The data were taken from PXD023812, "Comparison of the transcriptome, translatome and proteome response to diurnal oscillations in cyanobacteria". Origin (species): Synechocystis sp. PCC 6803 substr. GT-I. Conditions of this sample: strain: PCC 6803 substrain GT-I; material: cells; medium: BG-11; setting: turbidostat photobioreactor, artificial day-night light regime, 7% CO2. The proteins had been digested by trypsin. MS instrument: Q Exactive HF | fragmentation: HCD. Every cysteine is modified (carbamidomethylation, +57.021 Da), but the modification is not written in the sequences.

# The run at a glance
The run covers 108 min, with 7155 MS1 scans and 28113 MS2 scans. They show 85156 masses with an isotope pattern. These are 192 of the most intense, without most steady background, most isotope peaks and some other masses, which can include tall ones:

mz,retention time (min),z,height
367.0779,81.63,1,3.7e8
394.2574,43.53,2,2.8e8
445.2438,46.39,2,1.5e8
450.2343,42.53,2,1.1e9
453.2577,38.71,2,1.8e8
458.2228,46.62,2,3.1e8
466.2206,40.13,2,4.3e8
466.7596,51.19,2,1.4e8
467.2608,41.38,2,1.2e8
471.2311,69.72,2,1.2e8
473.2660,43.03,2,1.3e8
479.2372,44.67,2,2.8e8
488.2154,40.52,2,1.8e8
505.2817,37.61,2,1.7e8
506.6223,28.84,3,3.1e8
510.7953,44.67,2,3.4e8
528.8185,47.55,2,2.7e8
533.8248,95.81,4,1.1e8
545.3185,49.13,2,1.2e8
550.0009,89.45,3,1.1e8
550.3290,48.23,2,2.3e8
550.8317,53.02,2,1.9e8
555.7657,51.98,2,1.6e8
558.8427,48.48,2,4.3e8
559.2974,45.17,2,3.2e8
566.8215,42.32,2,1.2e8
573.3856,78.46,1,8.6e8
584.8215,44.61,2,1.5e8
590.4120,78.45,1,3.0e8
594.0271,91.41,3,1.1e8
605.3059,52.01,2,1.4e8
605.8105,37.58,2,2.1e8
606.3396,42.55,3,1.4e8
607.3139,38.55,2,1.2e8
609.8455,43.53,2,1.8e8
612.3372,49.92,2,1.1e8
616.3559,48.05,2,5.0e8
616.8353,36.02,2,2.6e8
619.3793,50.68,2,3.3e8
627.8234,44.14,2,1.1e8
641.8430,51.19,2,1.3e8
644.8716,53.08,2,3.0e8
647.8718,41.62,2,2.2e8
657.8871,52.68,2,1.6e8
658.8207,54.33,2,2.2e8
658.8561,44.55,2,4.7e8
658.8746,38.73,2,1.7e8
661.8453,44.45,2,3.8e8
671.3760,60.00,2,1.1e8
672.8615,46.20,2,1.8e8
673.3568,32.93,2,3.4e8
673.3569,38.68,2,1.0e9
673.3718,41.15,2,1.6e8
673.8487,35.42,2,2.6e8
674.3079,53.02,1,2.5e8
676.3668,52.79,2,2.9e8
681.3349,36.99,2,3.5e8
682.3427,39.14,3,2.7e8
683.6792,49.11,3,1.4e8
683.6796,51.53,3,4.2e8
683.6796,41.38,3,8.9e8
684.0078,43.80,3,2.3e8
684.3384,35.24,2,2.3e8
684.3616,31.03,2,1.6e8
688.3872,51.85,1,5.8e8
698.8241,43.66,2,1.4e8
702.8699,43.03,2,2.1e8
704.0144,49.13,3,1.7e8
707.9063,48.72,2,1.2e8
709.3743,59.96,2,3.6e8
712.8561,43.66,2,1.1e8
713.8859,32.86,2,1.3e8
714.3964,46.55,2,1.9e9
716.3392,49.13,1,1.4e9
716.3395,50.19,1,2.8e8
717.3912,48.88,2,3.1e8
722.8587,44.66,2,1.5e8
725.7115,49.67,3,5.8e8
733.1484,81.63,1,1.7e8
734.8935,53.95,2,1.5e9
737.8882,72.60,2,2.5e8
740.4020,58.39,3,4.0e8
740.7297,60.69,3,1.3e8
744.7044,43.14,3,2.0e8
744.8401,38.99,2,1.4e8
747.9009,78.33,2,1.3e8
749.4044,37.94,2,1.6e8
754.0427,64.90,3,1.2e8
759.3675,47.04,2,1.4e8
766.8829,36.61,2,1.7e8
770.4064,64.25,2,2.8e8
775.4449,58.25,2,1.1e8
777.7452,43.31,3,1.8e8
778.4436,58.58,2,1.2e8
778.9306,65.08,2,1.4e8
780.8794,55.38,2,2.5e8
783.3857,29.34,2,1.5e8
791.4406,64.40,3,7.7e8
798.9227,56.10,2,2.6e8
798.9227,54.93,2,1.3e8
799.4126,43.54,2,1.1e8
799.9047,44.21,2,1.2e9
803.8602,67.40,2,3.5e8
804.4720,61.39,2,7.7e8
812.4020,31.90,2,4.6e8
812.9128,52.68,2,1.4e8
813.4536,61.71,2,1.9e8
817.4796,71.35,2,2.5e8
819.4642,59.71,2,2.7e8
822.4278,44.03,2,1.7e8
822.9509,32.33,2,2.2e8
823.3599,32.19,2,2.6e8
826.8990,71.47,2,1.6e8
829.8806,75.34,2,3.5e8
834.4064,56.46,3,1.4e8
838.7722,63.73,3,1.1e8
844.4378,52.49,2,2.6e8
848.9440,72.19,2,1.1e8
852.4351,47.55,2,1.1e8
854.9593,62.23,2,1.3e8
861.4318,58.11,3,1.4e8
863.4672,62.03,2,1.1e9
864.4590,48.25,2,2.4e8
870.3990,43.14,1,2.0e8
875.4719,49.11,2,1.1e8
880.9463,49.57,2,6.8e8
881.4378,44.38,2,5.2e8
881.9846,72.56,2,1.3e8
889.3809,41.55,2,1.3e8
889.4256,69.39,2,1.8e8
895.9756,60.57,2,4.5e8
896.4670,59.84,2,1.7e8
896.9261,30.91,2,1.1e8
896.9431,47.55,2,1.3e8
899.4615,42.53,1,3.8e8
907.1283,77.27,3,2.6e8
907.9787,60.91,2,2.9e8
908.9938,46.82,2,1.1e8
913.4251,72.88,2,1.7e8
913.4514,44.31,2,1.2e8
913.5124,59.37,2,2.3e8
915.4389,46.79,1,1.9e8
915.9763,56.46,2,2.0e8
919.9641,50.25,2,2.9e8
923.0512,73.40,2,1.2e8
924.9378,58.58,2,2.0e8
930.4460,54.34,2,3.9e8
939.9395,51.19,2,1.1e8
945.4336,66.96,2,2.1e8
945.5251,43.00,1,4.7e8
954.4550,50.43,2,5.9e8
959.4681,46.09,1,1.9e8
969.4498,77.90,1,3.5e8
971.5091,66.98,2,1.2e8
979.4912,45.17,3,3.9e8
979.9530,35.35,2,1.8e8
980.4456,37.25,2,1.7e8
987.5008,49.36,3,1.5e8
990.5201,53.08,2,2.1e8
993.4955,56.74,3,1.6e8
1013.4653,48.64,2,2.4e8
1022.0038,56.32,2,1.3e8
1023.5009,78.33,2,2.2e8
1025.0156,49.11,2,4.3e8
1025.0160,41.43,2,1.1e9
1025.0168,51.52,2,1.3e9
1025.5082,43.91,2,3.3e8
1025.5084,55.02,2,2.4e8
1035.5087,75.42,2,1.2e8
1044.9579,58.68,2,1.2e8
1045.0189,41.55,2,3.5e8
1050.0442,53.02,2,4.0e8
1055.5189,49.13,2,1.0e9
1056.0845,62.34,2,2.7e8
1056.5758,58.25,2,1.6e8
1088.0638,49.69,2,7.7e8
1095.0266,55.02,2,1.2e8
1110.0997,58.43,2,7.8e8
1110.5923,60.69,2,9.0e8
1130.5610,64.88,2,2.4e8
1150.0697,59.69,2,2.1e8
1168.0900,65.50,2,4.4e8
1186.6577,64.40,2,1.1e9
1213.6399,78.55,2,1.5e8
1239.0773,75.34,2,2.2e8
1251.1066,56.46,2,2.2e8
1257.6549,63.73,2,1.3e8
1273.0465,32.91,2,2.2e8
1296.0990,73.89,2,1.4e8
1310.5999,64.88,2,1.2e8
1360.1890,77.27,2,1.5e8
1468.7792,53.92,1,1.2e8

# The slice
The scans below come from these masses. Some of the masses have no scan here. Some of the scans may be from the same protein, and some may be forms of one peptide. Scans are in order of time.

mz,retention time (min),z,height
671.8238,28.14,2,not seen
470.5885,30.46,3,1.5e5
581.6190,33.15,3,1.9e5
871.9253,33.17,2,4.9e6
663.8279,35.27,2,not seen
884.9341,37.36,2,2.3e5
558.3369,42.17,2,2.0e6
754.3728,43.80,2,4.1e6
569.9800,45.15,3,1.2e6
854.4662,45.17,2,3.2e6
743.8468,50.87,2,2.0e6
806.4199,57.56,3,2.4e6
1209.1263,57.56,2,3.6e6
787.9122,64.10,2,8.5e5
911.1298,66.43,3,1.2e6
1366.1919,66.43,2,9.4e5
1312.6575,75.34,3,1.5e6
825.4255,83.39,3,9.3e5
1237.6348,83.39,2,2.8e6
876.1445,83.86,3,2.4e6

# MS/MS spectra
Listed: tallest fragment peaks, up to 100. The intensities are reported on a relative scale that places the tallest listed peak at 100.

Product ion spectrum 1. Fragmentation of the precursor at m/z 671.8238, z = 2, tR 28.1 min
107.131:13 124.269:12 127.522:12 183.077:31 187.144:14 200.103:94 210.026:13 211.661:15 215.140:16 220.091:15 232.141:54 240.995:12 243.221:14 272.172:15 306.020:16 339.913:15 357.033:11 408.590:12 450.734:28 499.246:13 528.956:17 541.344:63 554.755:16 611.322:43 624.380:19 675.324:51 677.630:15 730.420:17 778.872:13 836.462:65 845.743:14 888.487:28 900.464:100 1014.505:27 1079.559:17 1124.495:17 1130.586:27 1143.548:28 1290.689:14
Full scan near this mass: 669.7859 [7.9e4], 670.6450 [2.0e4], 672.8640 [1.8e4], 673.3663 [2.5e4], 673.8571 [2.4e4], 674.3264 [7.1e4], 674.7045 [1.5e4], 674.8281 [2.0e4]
What each peak is: 232.141 y2 | 541.344 y5 | 900.464 y8 | 450.734 y8^2 | 1014.505 y9 | 1143.548 y10 | 200.103 b2 | 624.380 y6-CH4SO | 836.462 y8-CH4SO | 499.246 y9-NH3^2 | 183.077 b2-NH3
Proposed sequence: AQENPDM(ox)PLVGR [fairly high]
Protein: PilJ protein (pilJ, P73173)

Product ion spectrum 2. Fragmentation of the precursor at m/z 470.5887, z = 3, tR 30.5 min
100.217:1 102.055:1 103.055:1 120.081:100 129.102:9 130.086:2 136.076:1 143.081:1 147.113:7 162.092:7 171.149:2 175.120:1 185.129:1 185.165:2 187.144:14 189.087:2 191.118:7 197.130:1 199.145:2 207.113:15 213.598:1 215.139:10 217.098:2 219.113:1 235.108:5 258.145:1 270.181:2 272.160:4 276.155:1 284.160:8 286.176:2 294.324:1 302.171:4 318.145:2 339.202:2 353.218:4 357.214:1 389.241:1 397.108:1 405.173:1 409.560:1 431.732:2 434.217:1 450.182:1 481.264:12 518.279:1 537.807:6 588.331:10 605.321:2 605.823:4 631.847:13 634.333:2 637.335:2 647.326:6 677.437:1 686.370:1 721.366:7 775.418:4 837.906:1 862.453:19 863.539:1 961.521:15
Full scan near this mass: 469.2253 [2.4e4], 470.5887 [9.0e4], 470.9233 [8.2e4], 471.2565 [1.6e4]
What each peak is: 147.113 y1 | 276.155 y2 | 389.241 y3 | 518.279 y4 | 647.326 y5 | 775.418 y6 | 862.453 y7 | 431.732 y7^2 | 961.521 y8 | 481.264 y8^2 | 537.807 y9^2 | 588.331 y10^2 | 631.847 y11^2 | 235.108 b2 | 129.102 y1-H2O | 130.086 y1-NH3 | 258.145 y2-H2O | 217.098 b2-H2O | 318.145 b3-H2O | 207.113 a2 | 187.144 TI-CO internal | 189.087 ST internal | 197.130 TI-H2O internal | 215.139 TI internal | 284.160 STI-H2O internal | 302.171 STI internal | 102.055 immonium E | 120.081 immonium F
Proposed sequence: FSTIVSKEELEK [high]
Protein: PilJ protein (pilJ, P73173)

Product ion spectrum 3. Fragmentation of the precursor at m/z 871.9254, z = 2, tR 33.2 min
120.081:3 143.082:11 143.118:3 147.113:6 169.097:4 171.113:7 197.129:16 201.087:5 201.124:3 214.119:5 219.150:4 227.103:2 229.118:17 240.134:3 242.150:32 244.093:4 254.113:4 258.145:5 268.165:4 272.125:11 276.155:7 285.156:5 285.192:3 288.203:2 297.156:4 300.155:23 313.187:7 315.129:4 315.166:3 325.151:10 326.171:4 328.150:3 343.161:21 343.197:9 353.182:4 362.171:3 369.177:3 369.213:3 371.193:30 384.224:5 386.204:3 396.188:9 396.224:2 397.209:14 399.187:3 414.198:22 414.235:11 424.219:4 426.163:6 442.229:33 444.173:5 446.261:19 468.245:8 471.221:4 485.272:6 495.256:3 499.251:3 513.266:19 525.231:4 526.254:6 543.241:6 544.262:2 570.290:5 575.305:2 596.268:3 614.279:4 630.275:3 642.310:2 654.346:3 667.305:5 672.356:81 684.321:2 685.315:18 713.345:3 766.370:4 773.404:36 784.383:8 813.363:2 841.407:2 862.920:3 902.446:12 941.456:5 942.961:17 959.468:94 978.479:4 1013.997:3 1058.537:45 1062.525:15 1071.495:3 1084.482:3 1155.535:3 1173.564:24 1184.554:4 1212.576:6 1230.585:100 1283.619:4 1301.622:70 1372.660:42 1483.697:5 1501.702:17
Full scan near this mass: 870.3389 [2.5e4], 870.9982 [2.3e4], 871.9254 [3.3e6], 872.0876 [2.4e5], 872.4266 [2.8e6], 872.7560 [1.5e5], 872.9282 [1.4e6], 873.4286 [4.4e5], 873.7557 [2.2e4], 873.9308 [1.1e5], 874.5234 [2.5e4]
What each peak is: 147.113 y1 | 276.155 y2 | 446.261 y4 | 575.305 y5 | 672.356 y6 | 773.404 y7 | 902.446 y8 | 959.468 y9 | 1058.537 y10 | 1173.564 y11 | 1230.585 y12 | 1301.622 y13 | 1372.660 y14 | 1501.702 y15 | 143.082 b2 | 242.150 b3 | 371.193 b4 | 442.229 b5 | 513.266 b6 | 570.290 b7 | 685.315 b8 | 784.383 b9 | 841.407 b10 | 1071.495 b12 | 258.145 y2-H2O | 654.346 y6-H2O | 941.456 y9-H2O | 1212.576 y12-H2O | 1283.619 y13-H2O | 642.310 y13-H2O^2 | 1483.697 y15-H2O | 353.182 b4-H2O | 424.219 b5-H2O | 495.256 b6-H2O | 667.305 b8-H2O | 766.370 b9-H2O | 343.197 a4 | 414.235 a5 | 485.272 a6 | 862.920 precursor-H2O^2 | 143.118 AV-CO internal | 171.113 AV internal | 201.087 EA internal | 201.124 VE-CO internal | 227.103 PE internal | 229.118 VE internal | 244.093 AGD internal | 254.113 EAA-H2O internal | 272.125 EAA internal | 300.155 AVE internal | 315.129 AAGD internal | 328.150 ETP internal | 343.161 AGDV internal | 397.209 PEGL internal | 526.254 PEGLE internal
Proposed sequence: AAVEAAGDVGETPEGLEK [high]
Protein: Negative aliphatic amidase regulator (amiC, P74390)

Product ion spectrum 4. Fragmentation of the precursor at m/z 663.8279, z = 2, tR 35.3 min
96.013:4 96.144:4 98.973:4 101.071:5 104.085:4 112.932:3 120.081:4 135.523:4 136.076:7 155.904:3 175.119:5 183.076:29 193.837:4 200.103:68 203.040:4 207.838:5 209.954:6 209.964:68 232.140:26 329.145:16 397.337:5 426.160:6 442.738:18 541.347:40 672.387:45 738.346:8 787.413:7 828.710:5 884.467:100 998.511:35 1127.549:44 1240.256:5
Against scan 1, the neutral mass is about 15.99 Da lighter. Shared peaks include scan 1's b2, y2 and y5. Shifted by that mass, divided by the ion's charge: that scan's y8 to 884.467, y8^2 to 442.738, y9 to 998.511, y10 to 1127.549.
What each peak is: 175.119 y1 | 232.140 y2 | 541.347 y5 | 672.387 y6 | 787.413 y7 | 884.467 y8 | 442.738 y8^2 | 998.511 y9 | 1127.549 y10 | 200.103 b2 | 329.145 b3 | 183.076 b2-NH3 | 426.160 b4-NH3 | 101.071 immonium Q
Proposed sequence: AQENPDMPLVGR [high]
Protein: PilJ protein (pilJ, P73173)

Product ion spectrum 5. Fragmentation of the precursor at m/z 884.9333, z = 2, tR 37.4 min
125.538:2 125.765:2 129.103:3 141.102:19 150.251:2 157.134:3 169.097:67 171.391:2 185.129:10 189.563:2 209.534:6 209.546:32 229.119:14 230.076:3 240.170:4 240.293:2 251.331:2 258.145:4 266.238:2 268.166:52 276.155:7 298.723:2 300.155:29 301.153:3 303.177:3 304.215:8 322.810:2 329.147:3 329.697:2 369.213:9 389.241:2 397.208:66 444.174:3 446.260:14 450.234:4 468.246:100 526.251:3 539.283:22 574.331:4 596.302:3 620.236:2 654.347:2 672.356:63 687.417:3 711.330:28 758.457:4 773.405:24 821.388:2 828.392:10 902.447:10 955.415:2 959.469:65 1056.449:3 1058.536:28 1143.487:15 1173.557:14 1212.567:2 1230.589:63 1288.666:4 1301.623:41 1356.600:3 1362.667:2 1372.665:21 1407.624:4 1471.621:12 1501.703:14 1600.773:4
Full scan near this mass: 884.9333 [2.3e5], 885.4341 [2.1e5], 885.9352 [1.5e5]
Compared with scan 3, the neutral mass is about 26.02 Da heavier. Shared peaks include scan 3's y8, y9, y10, y11, y12, y13, y14 and y15. Shifted by that mass: that scan's b2 to 169.097, b3 to 268.166, b4 to 397.208, b5 to 468.246, b6 to 539.283.
What each peak is: 276.155 y2 | 389.241 y3 | 446.260 y4 | 672.356 y6 | 773.405 y7 | 902.447 y8 | 959.469 y9 | 1058.536 y10 | 1173.557 y11 | 1230.589 y12 | 1301.623 y13 | 1372.665 y14 | 1501.703 y15 | 1600.773 y16 | 169.097 b2 | 268.166 b3 | 397.208 b4 | 468.246 b5 | 539.283 b6 | 596.302 b7 | 711.330 b8 | 129.103 y1-H2O | 258.145 y2-H2O | 654.347 y6-H2O | 1212.567 y12-H2O | 450.234 b5-H2O | 141.102 a2 | 240.170 a3 | 369.213 a4 | 229.119 VE internal | 300.155 AVE internal | 329.147 EAAG internal | 526.251 PEGLE internal
Proposed sequence: (+26)-AAVEAAGDVGETPEGLEK [fairly high]
Protein: Negative aliphatic amidase regulator (amiC, P74390)

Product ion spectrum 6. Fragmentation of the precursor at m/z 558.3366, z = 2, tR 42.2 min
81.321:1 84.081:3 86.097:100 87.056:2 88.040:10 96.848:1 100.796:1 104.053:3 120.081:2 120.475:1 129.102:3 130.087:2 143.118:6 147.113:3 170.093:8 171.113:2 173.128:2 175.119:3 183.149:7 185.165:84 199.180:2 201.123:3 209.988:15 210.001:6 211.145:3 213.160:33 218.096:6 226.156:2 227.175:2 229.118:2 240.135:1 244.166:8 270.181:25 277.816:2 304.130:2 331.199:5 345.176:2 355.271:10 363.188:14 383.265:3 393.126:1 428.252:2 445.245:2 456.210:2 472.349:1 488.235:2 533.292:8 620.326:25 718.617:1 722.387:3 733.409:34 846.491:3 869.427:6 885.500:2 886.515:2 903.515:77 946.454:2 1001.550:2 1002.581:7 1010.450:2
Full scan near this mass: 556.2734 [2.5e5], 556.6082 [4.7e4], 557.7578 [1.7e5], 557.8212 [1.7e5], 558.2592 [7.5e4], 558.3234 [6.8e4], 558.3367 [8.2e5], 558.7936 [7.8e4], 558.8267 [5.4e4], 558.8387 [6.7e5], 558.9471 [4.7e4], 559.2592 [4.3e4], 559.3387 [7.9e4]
What each peak is: 147.113 y1 | 363.188 y3 | 533.292 y5 | 620.326 y6 | 733.409 y7 | 846.491 y8 | 903.515 y9 | 1002.581 y10 | 213.160 b2 | 270.181 b3 | 383.265 b4 | 129.102 y1-H2O | 130.087 y1-NH3 | 345.176 y3-H2O | 885.500 y9-H2O | 185.165 a2 | 355.271 a4 | 143.118 GI-CO internal | 171.113 GI internal | 173.128 IS-CO internal | 199.180 II-CO internal | 201.123 IS internal | 227.175 II internal | 84.081 immonium K-NH3 | 86.097 immonium L/I
Proposed sequence: IVGIISGISEK [high]
Protein: PilJ protein (pilJ, P73173)

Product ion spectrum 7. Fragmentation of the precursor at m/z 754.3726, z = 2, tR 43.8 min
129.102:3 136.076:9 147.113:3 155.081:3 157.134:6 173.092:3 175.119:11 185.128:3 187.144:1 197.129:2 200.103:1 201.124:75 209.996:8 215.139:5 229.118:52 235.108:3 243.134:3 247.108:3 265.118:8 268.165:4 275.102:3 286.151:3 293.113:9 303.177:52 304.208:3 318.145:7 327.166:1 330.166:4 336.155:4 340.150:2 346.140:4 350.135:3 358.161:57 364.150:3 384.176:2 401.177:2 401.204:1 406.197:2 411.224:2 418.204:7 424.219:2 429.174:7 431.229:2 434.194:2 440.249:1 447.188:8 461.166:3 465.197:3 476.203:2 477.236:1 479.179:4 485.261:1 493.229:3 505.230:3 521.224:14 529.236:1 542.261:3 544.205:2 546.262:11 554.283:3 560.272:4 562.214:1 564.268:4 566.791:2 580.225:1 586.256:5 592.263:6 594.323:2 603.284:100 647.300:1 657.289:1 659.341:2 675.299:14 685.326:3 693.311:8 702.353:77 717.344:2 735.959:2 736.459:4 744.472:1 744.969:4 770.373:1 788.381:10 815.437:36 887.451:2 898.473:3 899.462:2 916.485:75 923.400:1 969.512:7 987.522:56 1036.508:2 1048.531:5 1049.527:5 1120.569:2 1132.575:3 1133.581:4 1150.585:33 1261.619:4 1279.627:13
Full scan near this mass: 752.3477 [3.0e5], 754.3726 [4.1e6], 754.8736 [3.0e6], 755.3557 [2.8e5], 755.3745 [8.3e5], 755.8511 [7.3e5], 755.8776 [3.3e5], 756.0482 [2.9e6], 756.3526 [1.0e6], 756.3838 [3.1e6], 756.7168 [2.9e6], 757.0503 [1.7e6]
What each peak is: 175.119 y1 | 303.177 y2 | 418.204 y3 | 546.262 y4 | 603.284 y5 | 702.353 y6 | 815.437 y7 | 916.485 y8 | 987.522 y9 | 1150.585 y10 | 1279.627 y11 | 229.118 b2 | 358.161 b3 | 521.224 b4 | 592.263 b5 | 693.311 b6 | 286.151 y2-NH3 | 401.177 y3-NH3 | 529.236 y4-NH3 | 586.256 y5-NH3 | 685.326 y6-NH3 | 898.473 y8-H2O | 899.462 y8-NH3 | 969.512 y9-H2O | 485.261 y9-H2O^2 | 1132.575 y10-H2O | 566.791 y10-H2O^2 | 1261.619 y11-H2O | 340.150 b3-H2O | 675.299 b6-H2O | 788.381 b7-H2O | 887.451 b8-H2O | 201.124 a2 | 330.166 a3 | 493.229 a4 | 564.268 a5 | 155.081 AT-H2O internal | 173.092 AT internal | 187.144 TL-CO internal | 197.129 TL-H2O internal | 215.139 TL internal | 235.108 YA internal | 243.134 IE internal | 265.118 EY-CO internal | 275.102 EY-H2O internal | 293.113 EY internal | 318.145 YAT-H2O internal | 336.155 YAT internal | 346.140 EYA-H2O internal | 364.150 EYA internal | 406.197 IEY internal | 429.174 GQDQ internal | 465.197 EYAT internal | 477.236 IEYA internal | 136.076 immonium Y | 1133.581 y10-H2O+i
Proposed sequence: DIEYATLVGQDQR [high]
Protein: PilJ protein (pilJ, P73173)

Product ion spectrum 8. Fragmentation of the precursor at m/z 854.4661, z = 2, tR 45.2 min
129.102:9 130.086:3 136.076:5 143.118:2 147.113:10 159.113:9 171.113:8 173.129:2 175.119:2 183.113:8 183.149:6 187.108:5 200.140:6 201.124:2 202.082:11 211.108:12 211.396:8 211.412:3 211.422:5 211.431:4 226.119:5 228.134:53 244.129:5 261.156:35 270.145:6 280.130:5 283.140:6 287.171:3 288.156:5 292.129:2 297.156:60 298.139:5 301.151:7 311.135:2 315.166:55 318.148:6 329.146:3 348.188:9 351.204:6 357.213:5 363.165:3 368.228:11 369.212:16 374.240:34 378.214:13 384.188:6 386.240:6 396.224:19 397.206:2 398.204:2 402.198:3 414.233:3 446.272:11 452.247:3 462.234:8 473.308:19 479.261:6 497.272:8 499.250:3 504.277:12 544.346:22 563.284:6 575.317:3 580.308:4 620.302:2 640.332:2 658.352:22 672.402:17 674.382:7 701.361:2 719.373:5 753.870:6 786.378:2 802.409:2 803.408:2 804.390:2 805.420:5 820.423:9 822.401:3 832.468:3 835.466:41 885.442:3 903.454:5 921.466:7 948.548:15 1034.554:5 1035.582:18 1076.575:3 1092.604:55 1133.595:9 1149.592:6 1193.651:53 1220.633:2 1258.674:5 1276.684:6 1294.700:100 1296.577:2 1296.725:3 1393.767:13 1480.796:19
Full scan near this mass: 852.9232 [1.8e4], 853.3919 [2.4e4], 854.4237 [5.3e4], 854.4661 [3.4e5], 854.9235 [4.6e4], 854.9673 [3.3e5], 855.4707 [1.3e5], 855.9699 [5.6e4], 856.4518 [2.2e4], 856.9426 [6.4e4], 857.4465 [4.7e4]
What each peak is: 147.113 y1 | 261.156 y2 | 374.240 y3 | 473.308 y4 | 544.346 y5 | 672.402 y6 | 835.466 y7 | 948.548 y8 | 1035.582 y9 | 1092.604 y10 | 1193.651 y11 | 1294.700 y12 | 1393.767 y13 | 1480.796 y14 | 228.134 b2 | 315.166 b3 | 414.233 b4 | 129.102 y1-H2O | 130.086 y1-NH3 | 244.129 y2-NH3 | 357.213 y3-NH3 | 1276.684 y12-H2O | 211.108 b2-NH3 | 297.156 b3-H2O | 298.139 b3-NH3 | 396.224 b4-H2O | 397.206 b4-NH3 | 497.272 b5-H2O | 200.140 a2 | 287.171 a3 | 386.240 a4 | 143.118 AV-CO internal | 159.113 SV-CO internal | 171.113 AV internal | 173.129 VT-CO internal | 183.113 VT-H2O internal | 187.108 SV internal | 201.124 VT internal | 202.082 NS internal | 270.145 SVT-H2O internal | 283.140 NSV-H2O internal | 288.156 SVT internal | 292.129 YQ internal | 301.151 NSV internal | 363.165 YQA internal | 402.198 NSVT internal | 462.234 YQAV internal | 136.076 immonium Y
Proposed sequence: LNSVTTGSIYQAVINK [high]
Protein: CTP synthase (pyrG, P74208)

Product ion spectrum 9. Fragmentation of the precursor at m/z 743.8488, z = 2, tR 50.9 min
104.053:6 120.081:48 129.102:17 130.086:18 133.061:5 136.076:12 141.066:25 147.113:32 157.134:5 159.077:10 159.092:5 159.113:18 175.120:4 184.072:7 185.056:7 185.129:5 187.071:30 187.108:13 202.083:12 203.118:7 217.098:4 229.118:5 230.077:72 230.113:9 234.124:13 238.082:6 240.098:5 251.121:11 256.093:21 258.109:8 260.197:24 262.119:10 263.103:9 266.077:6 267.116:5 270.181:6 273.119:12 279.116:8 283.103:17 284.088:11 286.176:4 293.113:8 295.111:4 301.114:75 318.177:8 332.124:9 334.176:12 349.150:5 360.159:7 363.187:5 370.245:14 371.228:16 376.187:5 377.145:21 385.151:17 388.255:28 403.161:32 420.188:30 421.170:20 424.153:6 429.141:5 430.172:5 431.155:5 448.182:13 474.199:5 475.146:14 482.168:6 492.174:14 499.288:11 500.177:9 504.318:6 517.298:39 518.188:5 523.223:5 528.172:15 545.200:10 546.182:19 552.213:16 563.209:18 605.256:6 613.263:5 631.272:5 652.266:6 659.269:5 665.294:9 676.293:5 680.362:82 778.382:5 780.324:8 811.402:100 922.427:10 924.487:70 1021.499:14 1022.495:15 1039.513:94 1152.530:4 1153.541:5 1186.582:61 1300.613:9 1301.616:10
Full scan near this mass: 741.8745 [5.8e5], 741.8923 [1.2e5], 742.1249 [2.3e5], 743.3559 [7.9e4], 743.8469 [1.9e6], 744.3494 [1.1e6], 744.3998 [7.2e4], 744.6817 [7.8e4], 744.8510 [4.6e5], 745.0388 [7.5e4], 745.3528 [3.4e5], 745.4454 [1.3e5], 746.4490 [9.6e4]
What each peak is: none made
Proposed sequence: none found

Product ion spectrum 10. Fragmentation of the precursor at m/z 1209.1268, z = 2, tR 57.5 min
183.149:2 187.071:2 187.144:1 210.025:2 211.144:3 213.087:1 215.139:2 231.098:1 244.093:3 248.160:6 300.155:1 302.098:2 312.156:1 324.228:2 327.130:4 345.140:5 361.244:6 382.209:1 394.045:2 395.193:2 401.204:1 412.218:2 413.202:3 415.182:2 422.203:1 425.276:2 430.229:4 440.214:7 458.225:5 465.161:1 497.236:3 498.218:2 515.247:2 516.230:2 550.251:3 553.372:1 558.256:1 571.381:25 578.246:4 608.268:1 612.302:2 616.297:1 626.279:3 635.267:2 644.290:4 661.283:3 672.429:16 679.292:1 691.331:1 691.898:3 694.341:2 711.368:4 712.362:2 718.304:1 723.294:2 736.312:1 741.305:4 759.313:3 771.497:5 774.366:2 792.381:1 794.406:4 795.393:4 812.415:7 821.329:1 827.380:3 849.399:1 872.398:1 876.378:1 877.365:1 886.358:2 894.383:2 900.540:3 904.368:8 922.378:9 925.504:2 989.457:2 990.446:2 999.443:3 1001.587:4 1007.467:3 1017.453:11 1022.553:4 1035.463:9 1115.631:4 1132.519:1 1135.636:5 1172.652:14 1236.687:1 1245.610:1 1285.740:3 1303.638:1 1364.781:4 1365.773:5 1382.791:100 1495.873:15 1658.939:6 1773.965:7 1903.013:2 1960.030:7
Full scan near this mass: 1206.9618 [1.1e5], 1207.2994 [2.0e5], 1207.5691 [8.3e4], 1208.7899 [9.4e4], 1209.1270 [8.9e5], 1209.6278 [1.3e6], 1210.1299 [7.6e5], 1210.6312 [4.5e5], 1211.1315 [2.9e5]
What each peak is: 248.160 y2 | 361.244 y3 | 571.381 y5 | 672.429 y6 | 771.497 y7 | 900.540 y8 | 1001.587 y9 | 1115.631 y10 | 1172.652 y11 | 1285.740 y12 | 1382.791 y13 | 691.898 y13^2 | 1495.873 y14 | 1658.939 y15 | 1773.965 y16 | 1903.013 y17 | 1960.030 y18 | 244.093 b3 | 345.140 b4 | 458.225 b5 | 515.247 b6 | 644.290 b7 | 759.313 b8 | 922.378 b9 | 1035.463 b10 | 1132.519 b11 | 1245.610 b12 | 553.372 y5-H2O | 1364.781 y13-H2O | 1365.773 y13-NH3 | 327.130 b4-H2O | 440.214 b5-H2O | 497.236 b6-H2O | 626.279 b7-H2O | 741.305 b8-H2O | 904.368 b9-H2O | 1017.453 b10-H2O | 430.229 a5 | 616.297 a7 | 894.383 a9 | 1007.467 a10 | 183.149 LP-CO internal | 187.071 GE internal | 187.144 TL-CO internal | 211.144 LP internal | 213.087 ET-H2O internal | 215.139 TL internal | 231.098 ET internal | 300.155 LGE internal | 302.098 GED internal | 324.228 LPL internal | 382.209 PLGN internal | 401.204 GETL internal | 415.182 LGED internal | 425.276 TPII internal | 465.161 GEDY internal | 612.302 PLGNTE internal
Proposed sequence: GGETLGEDYLPLGNTEVTPIITK [high]
Protein: Negative aliphatic amidase regulator (amiC, P74390)

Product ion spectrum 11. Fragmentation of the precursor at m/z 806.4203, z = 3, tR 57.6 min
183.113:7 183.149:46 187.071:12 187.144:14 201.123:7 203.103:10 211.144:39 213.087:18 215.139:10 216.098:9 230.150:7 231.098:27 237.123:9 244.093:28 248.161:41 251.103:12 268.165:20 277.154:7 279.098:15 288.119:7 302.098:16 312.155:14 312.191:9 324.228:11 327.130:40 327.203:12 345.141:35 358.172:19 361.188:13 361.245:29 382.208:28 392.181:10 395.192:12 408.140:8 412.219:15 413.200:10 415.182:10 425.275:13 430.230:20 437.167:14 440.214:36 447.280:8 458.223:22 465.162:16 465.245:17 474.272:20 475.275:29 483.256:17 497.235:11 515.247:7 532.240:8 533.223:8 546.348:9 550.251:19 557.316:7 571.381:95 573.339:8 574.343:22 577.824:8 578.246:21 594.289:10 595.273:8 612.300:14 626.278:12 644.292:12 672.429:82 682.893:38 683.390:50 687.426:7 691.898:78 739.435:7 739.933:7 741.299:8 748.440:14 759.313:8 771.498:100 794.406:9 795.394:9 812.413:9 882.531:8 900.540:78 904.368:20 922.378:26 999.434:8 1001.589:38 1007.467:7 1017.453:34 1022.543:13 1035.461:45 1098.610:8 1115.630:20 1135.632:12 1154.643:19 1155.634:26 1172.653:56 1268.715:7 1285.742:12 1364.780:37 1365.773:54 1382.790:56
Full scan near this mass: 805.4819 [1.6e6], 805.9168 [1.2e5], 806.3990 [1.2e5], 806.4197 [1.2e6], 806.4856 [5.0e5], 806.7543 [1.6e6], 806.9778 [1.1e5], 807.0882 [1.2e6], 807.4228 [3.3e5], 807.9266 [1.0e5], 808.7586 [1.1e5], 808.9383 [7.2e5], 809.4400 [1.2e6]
Same neutral mass as scan 10, at another charge and at about the same time. Shared peaks include scan 10's y7, y8, y9, y10, y11, y12, y13 and y13^2.
What each peak is: 248.161 y2 | 361.245 y3 | 571.381 y5 | 672.429 y6 | 771.498 y7 | 900.540 y8 | 1001.589 y9 | 1115.630 y10 | 1172.653 y11 | 1285.742 y12 | 1382.790 y13 | 691.898 y13^2 | 748.440 y14^2 | 244.093 b3 | 345.141 b4 | 458.223 b5 | 515.247 b6 | 644.292 b7 | 759.313 b8 | 922.378 b9 | 1035.461 b10 | 230.150 y2-H2O | 882.531 y8-H2O | 1098.610 y10-NH3 | 1154.643 y11-H2O | 1155.634 y11-NH3 | 577.824 y11-H2O^2 | 1268.715 y12-NH3 | 1364.780 y13-H2O | 1365.773 y13-NH3 | 682.893 y13-H2O^2 | 683.390 y13-NH3^2 | 739.435 y14-H2O^2 | 739.933 y14-NH3^2 | 327.130 b4-H2O | 440.214 b5-H2O | 497.235 b6-H2O | 626.278 b7-H2O | 741.299 b8-H2O | 904.368 b9-H2O | 1017.453 b10-H2O | 216.098 a3 | 430.230 a5 | 1007.467 a10 | 183.113 VT-H2O internal | 183.149 LP-CO internal | 187.071 GE internal | 187.144 TL-CO internal | 201.123 VT internal | 203.103 ET-CO internal | 211.144 LP internal | 213.087 ET-H2O internal | 215.139 TL internal | 231.098 ET internal | 251.103 DY-CO internal | 268.165 PLG internal | 277.154 YL internal | 279.098 DY internal | 288.119 GET internal | 302.098 GED internal | 312.191 TPI internal | 324.228 LPL internal | 382.208 PLGN internal | 392.181 DYL internal | 408.140 EDY internal | 415.182 LGED internal | 425.275 TPII internal | 465.162 GEDY internal | 483.256 PLGNT internal | 612.300 PLGNTE internal
Proposed sequence: GGETLGEDYLPLGNTEVTPIITK [high]
Protein: Negative aliphatic amidase regulator (amiC, P74390)

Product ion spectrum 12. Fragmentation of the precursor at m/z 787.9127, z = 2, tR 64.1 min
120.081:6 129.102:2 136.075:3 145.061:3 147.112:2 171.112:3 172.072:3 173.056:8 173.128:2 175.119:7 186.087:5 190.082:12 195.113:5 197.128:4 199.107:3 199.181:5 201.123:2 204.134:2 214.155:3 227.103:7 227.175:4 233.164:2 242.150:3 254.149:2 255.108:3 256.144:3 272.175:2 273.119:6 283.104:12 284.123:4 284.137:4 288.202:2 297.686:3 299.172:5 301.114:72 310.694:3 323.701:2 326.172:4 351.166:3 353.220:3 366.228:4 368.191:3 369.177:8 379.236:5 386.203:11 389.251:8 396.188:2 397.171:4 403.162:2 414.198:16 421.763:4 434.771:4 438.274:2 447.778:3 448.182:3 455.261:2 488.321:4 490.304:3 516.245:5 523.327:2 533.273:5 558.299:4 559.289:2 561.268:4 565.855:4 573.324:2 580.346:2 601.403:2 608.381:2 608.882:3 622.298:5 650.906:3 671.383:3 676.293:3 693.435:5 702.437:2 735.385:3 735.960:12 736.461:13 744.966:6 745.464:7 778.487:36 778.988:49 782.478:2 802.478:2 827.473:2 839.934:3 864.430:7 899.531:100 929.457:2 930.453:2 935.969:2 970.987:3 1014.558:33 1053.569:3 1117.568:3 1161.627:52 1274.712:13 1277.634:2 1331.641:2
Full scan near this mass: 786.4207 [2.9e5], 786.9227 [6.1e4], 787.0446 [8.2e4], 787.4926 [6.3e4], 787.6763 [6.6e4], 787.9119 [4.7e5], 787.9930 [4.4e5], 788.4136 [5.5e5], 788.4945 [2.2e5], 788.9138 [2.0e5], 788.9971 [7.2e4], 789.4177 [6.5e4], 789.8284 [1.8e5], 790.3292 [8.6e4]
What each peak is: 175.119 y1 | 288.202 y2 | 389.251 y3 | 488.321 y4 | 601.403 y5 | 802.478 y7 | 899.531 y8 | 1014.558 y9 | 1161.627 y10 | 1274.712 y11 | 173.056 b2 | 301.114 b3 | 414.198 b4 | 561.268 b5 | 676.293 b6 | 283.104 b3-H2O | 396.188 b4-H2O | 397.171 b4-NH3 | 145.061 a2 | 273.119 a3 | 386.203 a4 | 533.273 a5 | 173.128 VT-CO internal | 186.087 GQ internal | 201.123 VT internal | 214.155 QI-CO internal | 242.150 QI internal | 299.172 GQI internal | 120.081 immonium F
Proposed sequence: N(deam)GQIFDPSNLVTLR [high]
Protein: PilJ protein (pilJ, P73173)

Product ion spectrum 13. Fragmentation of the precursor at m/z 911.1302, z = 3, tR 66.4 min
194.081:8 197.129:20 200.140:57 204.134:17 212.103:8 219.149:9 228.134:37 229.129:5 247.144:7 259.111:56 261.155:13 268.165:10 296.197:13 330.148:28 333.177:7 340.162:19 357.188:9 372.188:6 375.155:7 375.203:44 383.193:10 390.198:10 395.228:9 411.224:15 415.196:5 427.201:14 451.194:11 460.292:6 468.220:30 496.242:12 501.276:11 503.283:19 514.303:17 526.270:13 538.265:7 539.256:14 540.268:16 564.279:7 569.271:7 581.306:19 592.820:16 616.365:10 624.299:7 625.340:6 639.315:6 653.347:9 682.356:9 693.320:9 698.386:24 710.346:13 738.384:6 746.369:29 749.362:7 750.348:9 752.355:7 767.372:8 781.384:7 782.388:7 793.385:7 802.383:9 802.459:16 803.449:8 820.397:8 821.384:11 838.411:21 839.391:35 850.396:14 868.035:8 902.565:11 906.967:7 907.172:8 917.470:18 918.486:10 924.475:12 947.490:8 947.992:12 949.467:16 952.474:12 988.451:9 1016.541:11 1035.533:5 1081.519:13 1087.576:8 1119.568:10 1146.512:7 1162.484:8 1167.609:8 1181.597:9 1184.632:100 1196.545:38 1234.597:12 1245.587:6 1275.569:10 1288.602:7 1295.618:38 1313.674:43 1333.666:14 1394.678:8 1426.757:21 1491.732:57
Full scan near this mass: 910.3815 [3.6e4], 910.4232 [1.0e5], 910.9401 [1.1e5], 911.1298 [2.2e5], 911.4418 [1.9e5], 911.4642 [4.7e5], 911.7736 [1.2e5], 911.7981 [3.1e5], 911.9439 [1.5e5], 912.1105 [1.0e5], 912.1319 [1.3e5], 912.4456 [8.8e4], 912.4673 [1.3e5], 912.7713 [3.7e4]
What each peak is: 261.155 y2 | 390.198 y3 | 503.283 y4 | 616.365 y5 | 917.470 y7 | 1016.541 y8 | 1087.576 y9 | 1184.632 y10 | 592.820 y10^2 | 1313.674 y11 | 1426.757 y12 | 947.490 y16^2 | 228.134 b2 | 375.203 b3 | 538.265 b4 | 639.315 b5 | 767.372 b7 | 838.411 b8 | 372.188 y3-H2O | 1167.609 y10-NH3 | 357.188 b3-H2O | 749.362 b7-H2O | 750.348 b7-NH3 | 820.397 b8-H2O | 821.384 b8-NH3 | 1288.602 b12-NH3 | 200.140 a2 | 268.165 PAV internal | 340.162 PNQ internal | 383.193 PAVD internal | 411.224 IEPA internal | 415.196 DWL internal | 468.220 PNQQ internal | 569.271 PAVDW internal | 581.306 PNQQI internal | 682.356 PAVDWL internal | 710.346 PNQQIE internal | 947.992 y16^2+i
Proposed sequence: NIFYTGAAPNQQIEPAVDWLLENK [high]
Protein: Negative aliphatic amidase regulator (amiC, P74390)
Probable second peptide in the scan: FVAGIVDGIVGMAVDETK, 2+, precursor 910.98. Ions: 247.144 b2 | 850.396 y8 | 949.467 y9 | 1119.568 y11 | 1234.597 y12 | 1333.666 y13

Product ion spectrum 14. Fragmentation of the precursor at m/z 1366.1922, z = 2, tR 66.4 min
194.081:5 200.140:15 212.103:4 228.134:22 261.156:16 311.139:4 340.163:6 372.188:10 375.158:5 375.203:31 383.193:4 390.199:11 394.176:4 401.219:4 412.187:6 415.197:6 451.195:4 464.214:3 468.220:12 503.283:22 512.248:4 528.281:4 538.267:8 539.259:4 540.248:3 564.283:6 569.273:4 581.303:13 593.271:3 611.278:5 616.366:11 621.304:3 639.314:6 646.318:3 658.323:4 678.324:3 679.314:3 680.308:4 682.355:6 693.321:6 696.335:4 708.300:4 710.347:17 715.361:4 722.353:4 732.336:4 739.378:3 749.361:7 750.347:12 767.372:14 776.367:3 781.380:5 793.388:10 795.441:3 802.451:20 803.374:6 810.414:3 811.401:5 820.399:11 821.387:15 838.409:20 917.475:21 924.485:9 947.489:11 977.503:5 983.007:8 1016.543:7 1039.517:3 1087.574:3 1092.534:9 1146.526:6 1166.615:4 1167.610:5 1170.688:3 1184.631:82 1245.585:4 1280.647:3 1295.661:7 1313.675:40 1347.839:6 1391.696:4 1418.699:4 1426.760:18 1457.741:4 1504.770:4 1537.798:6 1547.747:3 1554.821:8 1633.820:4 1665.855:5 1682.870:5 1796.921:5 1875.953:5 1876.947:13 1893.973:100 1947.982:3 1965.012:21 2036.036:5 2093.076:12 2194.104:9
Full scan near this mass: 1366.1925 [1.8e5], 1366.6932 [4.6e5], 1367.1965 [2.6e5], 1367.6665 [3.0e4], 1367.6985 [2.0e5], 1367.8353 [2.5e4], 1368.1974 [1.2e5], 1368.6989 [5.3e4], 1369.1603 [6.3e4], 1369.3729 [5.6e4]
Same neutral mass as scan 13, at another charge and at about the same time. The peaks in common include that scan's y5, y7, y8, y9, y10, y11, y12 and y16^2.
What each peak is: 261.156 y2 | 390.199 y3 | 503.283 y4 | 616.366 y5 | 802.451 y6 | 917.475 y7 | 1016.543 y8 | 1087.574 y9 | 1184.631 y10 | 1313.675 y11 | 1426.760 y12 | 1554.821 y13 | 1682.870 y14 | 1796.921 y15 | 1893.973 y16 | 947.489 y16^2 | 1965.012 y17 | 983.007 y17^2 | 2036.036 y18 | 2093.076 y19 | 2194.104 y20 | 228.134 b2 | 375.203 b3 | 538.267 b4 | 639.314 b5 | 696.335 b6 | 767.372 b7 | 838.409 b8 | 1418.699 b13 | 1547.747 b14 | 372.188 y3-H2O | 1166.615 y10-H2O | 1167.610 y10-NH3 | 1295.661 y11-H2O | 1537.798 y13-NH3 | 1665.855 y14-NH3 | 1875.953 y16-H2O | 1876.947 y16-NH3 | 1947.982 y17-NH3 | 621.304 b5-H2O | 678.324 b6-H2O | 679.314 b6-NH3 | 749.361 b7-H2O | 750.347 b7-NH3 | 820.399 b8-H2O | 821.387 b8-NH3 | 200.140 a2 | 739.378 a7 | 810.414 a8 | 212.103 PN internal | 311.139 FY internal | 340.163 PNQ internal | 383.193 PAVD internal | 394.176 FYT-H2O internal | 412.187 FYT internal | 415.197 DWL internal | 468.220 PNQQ internal | 528.281 DWLL internal | 569.273 PAVDW internal | 581.303 PNQQI internal | 682.355 PAVDWL internal | 710.347 PNQQIE internal
Proposed sequence: NIFYTGAAPNQQIEPAVDWLLENK [high]
Protein: Negative aliphatic amidase regulator (amiC, P74390)

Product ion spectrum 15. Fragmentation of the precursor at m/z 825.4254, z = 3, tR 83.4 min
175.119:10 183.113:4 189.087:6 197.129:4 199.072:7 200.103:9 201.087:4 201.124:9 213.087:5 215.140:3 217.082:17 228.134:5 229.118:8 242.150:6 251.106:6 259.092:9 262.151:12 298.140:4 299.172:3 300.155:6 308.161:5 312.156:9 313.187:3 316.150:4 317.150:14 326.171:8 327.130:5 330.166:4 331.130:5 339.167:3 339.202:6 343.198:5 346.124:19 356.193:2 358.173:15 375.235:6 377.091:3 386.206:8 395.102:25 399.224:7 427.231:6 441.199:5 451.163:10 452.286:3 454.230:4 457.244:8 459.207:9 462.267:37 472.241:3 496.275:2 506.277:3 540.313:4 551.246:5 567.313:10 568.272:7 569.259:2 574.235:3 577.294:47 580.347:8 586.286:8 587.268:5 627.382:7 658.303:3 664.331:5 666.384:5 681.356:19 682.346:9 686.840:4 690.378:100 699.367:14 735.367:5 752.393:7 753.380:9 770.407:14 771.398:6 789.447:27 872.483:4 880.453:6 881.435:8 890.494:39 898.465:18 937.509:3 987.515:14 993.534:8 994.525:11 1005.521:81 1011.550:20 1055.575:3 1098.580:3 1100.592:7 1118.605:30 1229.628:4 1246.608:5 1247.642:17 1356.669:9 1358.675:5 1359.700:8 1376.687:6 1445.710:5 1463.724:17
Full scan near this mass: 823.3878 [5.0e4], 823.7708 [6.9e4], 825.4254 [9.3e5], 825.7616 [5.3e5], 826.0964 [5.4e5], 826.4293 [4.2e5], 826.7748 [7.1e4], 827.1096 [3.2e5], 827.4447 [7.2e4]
What each peak is: 175.119 y1 | 262.151 y2 | 375.235 y3 | 462.267 y4 | 577.294 y5 | 690.378 y6 | 789.447 y7 | 890.494 y8 | 1005.521 y9 | 1118.605 y10 | 1247.642 y11 | 1376.687 y12 | 1463.724 y13 | 472.241 b4 | 586.286 b5 | 699.367 b6 | 770.407 b7 | 898.465 b8 | 1011.550 b9 | 1098.580 b10 | 1356.669 b12 | 872.483 y8-H2O | 987.515 y9-H2O | 1100.592 y10-H2O | 1229.628 y11-H2O | 1358.675 y12-H2O | 1445.710 y13-H2O | 213.087 b2-H2O | 326.171 b3-H2O | 454.230 b4-H2O | 568.272 b5-H2O | 569.259 b5-NH3 | 681.356 b6-H2O | 682.346 b6-NH3 | 752.393 b7-H2O | 753.380 b7-NH3 | 880.453 b8-H2O | 881.435 b8-NH3 | 993.534 b9-H2O | 994.525 b9-NH3 | 183.113 IS-H2O internal | 189.087 SE-CO internal | 197.129 TL-H2O internal | 199.072 SE-H2O internal | 200.103 AQ internal | 201.124 IS internal | 215.140 TL internal | 217.082 SE internal | 228.134 NL internal | 229.118 ID internal | 242.150 LQ internal | 259.092 EE internal | 298.140 DTV-H2O internal | 299.172 NLA internal | 312.156 ISE-H2O internal | 313.187 LAQ internal | 316.150 DTV internal | 330.166 ISE internal | 343.198 TLQ internal | 346.124 SEE internal | 356.193 LQN internal | 427.231 QNLA internal | 459.207 ISEE internal
Proposed sequence: ETLQNLAQISEEIDTVLDSISR [high]
Protein: PilJ protein (pilJ, P73173)

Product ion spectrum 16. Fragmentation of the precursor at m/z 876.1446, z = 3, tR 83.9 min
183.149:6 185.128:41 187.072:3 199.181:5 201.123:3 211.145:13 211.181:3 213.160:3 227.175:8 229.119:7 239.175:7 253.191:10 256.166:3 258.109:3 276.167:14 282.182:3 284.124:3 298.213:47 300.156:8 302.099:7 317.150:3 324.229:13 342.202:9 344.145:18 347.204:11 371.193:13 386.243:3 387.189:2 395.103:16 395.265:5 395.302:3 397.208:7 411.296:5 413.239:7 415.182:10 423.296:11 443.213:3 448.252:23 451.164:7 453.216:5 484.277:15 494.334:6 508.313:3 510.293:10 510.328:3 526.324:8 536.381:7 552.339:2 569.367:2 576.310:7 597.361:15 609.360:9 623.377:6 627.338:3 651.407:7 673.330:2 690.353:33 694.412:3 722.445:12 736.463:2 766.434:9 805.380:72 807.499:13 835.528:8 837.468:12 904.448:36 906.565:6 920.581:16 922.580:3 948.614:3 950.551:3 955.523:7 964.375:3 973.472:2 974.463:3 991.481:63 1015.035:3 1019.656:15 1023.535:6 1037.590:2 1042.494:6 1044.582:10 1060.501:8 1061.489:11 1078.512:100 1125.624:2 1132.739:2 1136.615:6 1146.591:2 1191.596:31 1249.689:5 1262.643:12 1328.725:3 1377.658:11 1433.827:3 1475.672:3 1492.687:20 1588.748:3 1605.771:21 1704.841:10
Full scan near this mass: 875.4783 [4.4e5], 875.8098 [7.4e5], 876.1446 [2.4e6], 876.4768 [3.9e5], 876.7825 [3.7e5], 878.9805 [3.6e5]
What each peak is: 276.167 y2 | 347.204 y3 | 448.252 y4 | 576.310 y5 | 690.353 y6 | 805.380 y7 | 904.448 y8 | 991.481 y9 | 1078.512 y10 | 1191.596 y11 | 1262.643 y12 | 1377.658 y13 | 1492.687 y14 | 1605.771 y15 | 1704.841 y16 | 185.128 b2 | 298.213 b3 | 411.296 b4 | 526.324 b5 | 597.361 b6 | 694.412 b7 | 807.499 b8 | 920.581 b9 | 1019.656 b10 | 1132.739 b11 | 1433.827 b14 | 673.330 y6-NH3 | 973.472 y9-H2O | 1060.501 y10-H2O | 1061.489 y10-NH3 | 1475.672 y14-NH3 | 1588.748 y15-NH3 | 508.313 b5-H2O | 569.367 a6 | 183.149 PL-CO internal | 187.072 DA internal | 199.181 LI-CO internal | 201.123 LS internal | 211.145 PL internal | 213.160 LV internal | 227.175 LI internal | 229.119 LD internal | 282.182 APL internal | 284.124 DAP internal | 300.156 LDA internal | 302.099 DDA internal | 324.229 PLL internal | 342.202 ILD internal | 344.145 LDD internal | 387.189 DALS internal | 395.265 APLL internal | 397.208 LDAP internal | 413.239 ILDA internal | 415.182 LDDA internal | 423.296 PLLV internal | 443.213 VLDD internal | 536.381 PLLVL internal | 651.407 PLLVLD internal
Proposed sequence: ALILDAPLLVLDDALSSVDNQTATR as its M+2 isotope [high]
Protein: ABC transporter (slr0615, Q55856)

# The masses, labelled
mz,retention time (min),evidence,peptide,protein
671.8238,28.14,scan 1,AQENPDM(ox)PLVGR,pilJ
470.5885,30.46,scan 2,FSTIVSKEELEK,pilJ
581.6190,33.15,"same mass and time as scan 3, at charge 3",AAVEAAGDVGETPEGLEK,amiC
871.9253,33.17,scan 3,AAVEAAGDVGETPEGLEK,amiC
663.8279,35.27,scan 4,AQENPDMPLVGR,pilJ
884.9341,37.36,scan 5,(+26)-AAVEAAGDVGETPEGLEK,amiC
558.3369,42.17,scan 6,IVGIISGISEK,pilJ
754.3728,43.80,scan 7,DIEYATLVGQDQR,pilJ
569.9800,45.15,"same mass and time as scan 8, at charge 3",LNSVTTGSIYQAVINK,pyrG
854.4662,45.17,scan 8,LNSVTTGSIYQAVINK,pyrG
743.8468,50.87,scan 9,unknown,-
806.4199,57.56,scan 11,GGETLGEDYLPLGNTEVTPIITK,amiC
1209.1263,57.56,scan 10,GGETLGEDYLPLGNTEVTPIITK,amiC
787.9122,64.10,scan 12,N(deam)GQIFDPSNLVTLR,pilJ
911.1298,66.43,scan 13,NIFYTGAAPNQQIEPAVDWLLENK,amiC
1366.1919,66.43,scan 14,NIFYTGAAPNQQIEPAVDWLLENK,amiC
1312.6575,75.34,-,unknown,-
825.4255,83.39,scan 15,ETLQNLAQISEEIDTVLDSISR,pilJ
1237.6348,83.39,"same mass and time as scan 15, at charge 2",ETLQNLAQISEEIDTVLDSISR,pilJ
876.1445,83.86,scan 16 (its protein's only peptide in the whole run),ALILDAPLLVLDDALSSVDNQTATR as its M+2 isotope,ABC transporter (Q55856) (rests on one peptide)

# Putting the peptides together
- Scans 1, 2, 4, 6, 7, 12 and 15: 6 peptides of PilJ protein (pilJ, P73173). These scans cover residues 316-328, 338-351, 360-371, 474-485, 785-795 and 875-896 of its 953 residues.
- Scans 3, 5, 10, 11, 13 and 14: 3 peptides of Negative aliphatic amidase regulator (amiC, P74390). These scans cover residues 164-187, 216-238 and 346-363 of its 446 residues.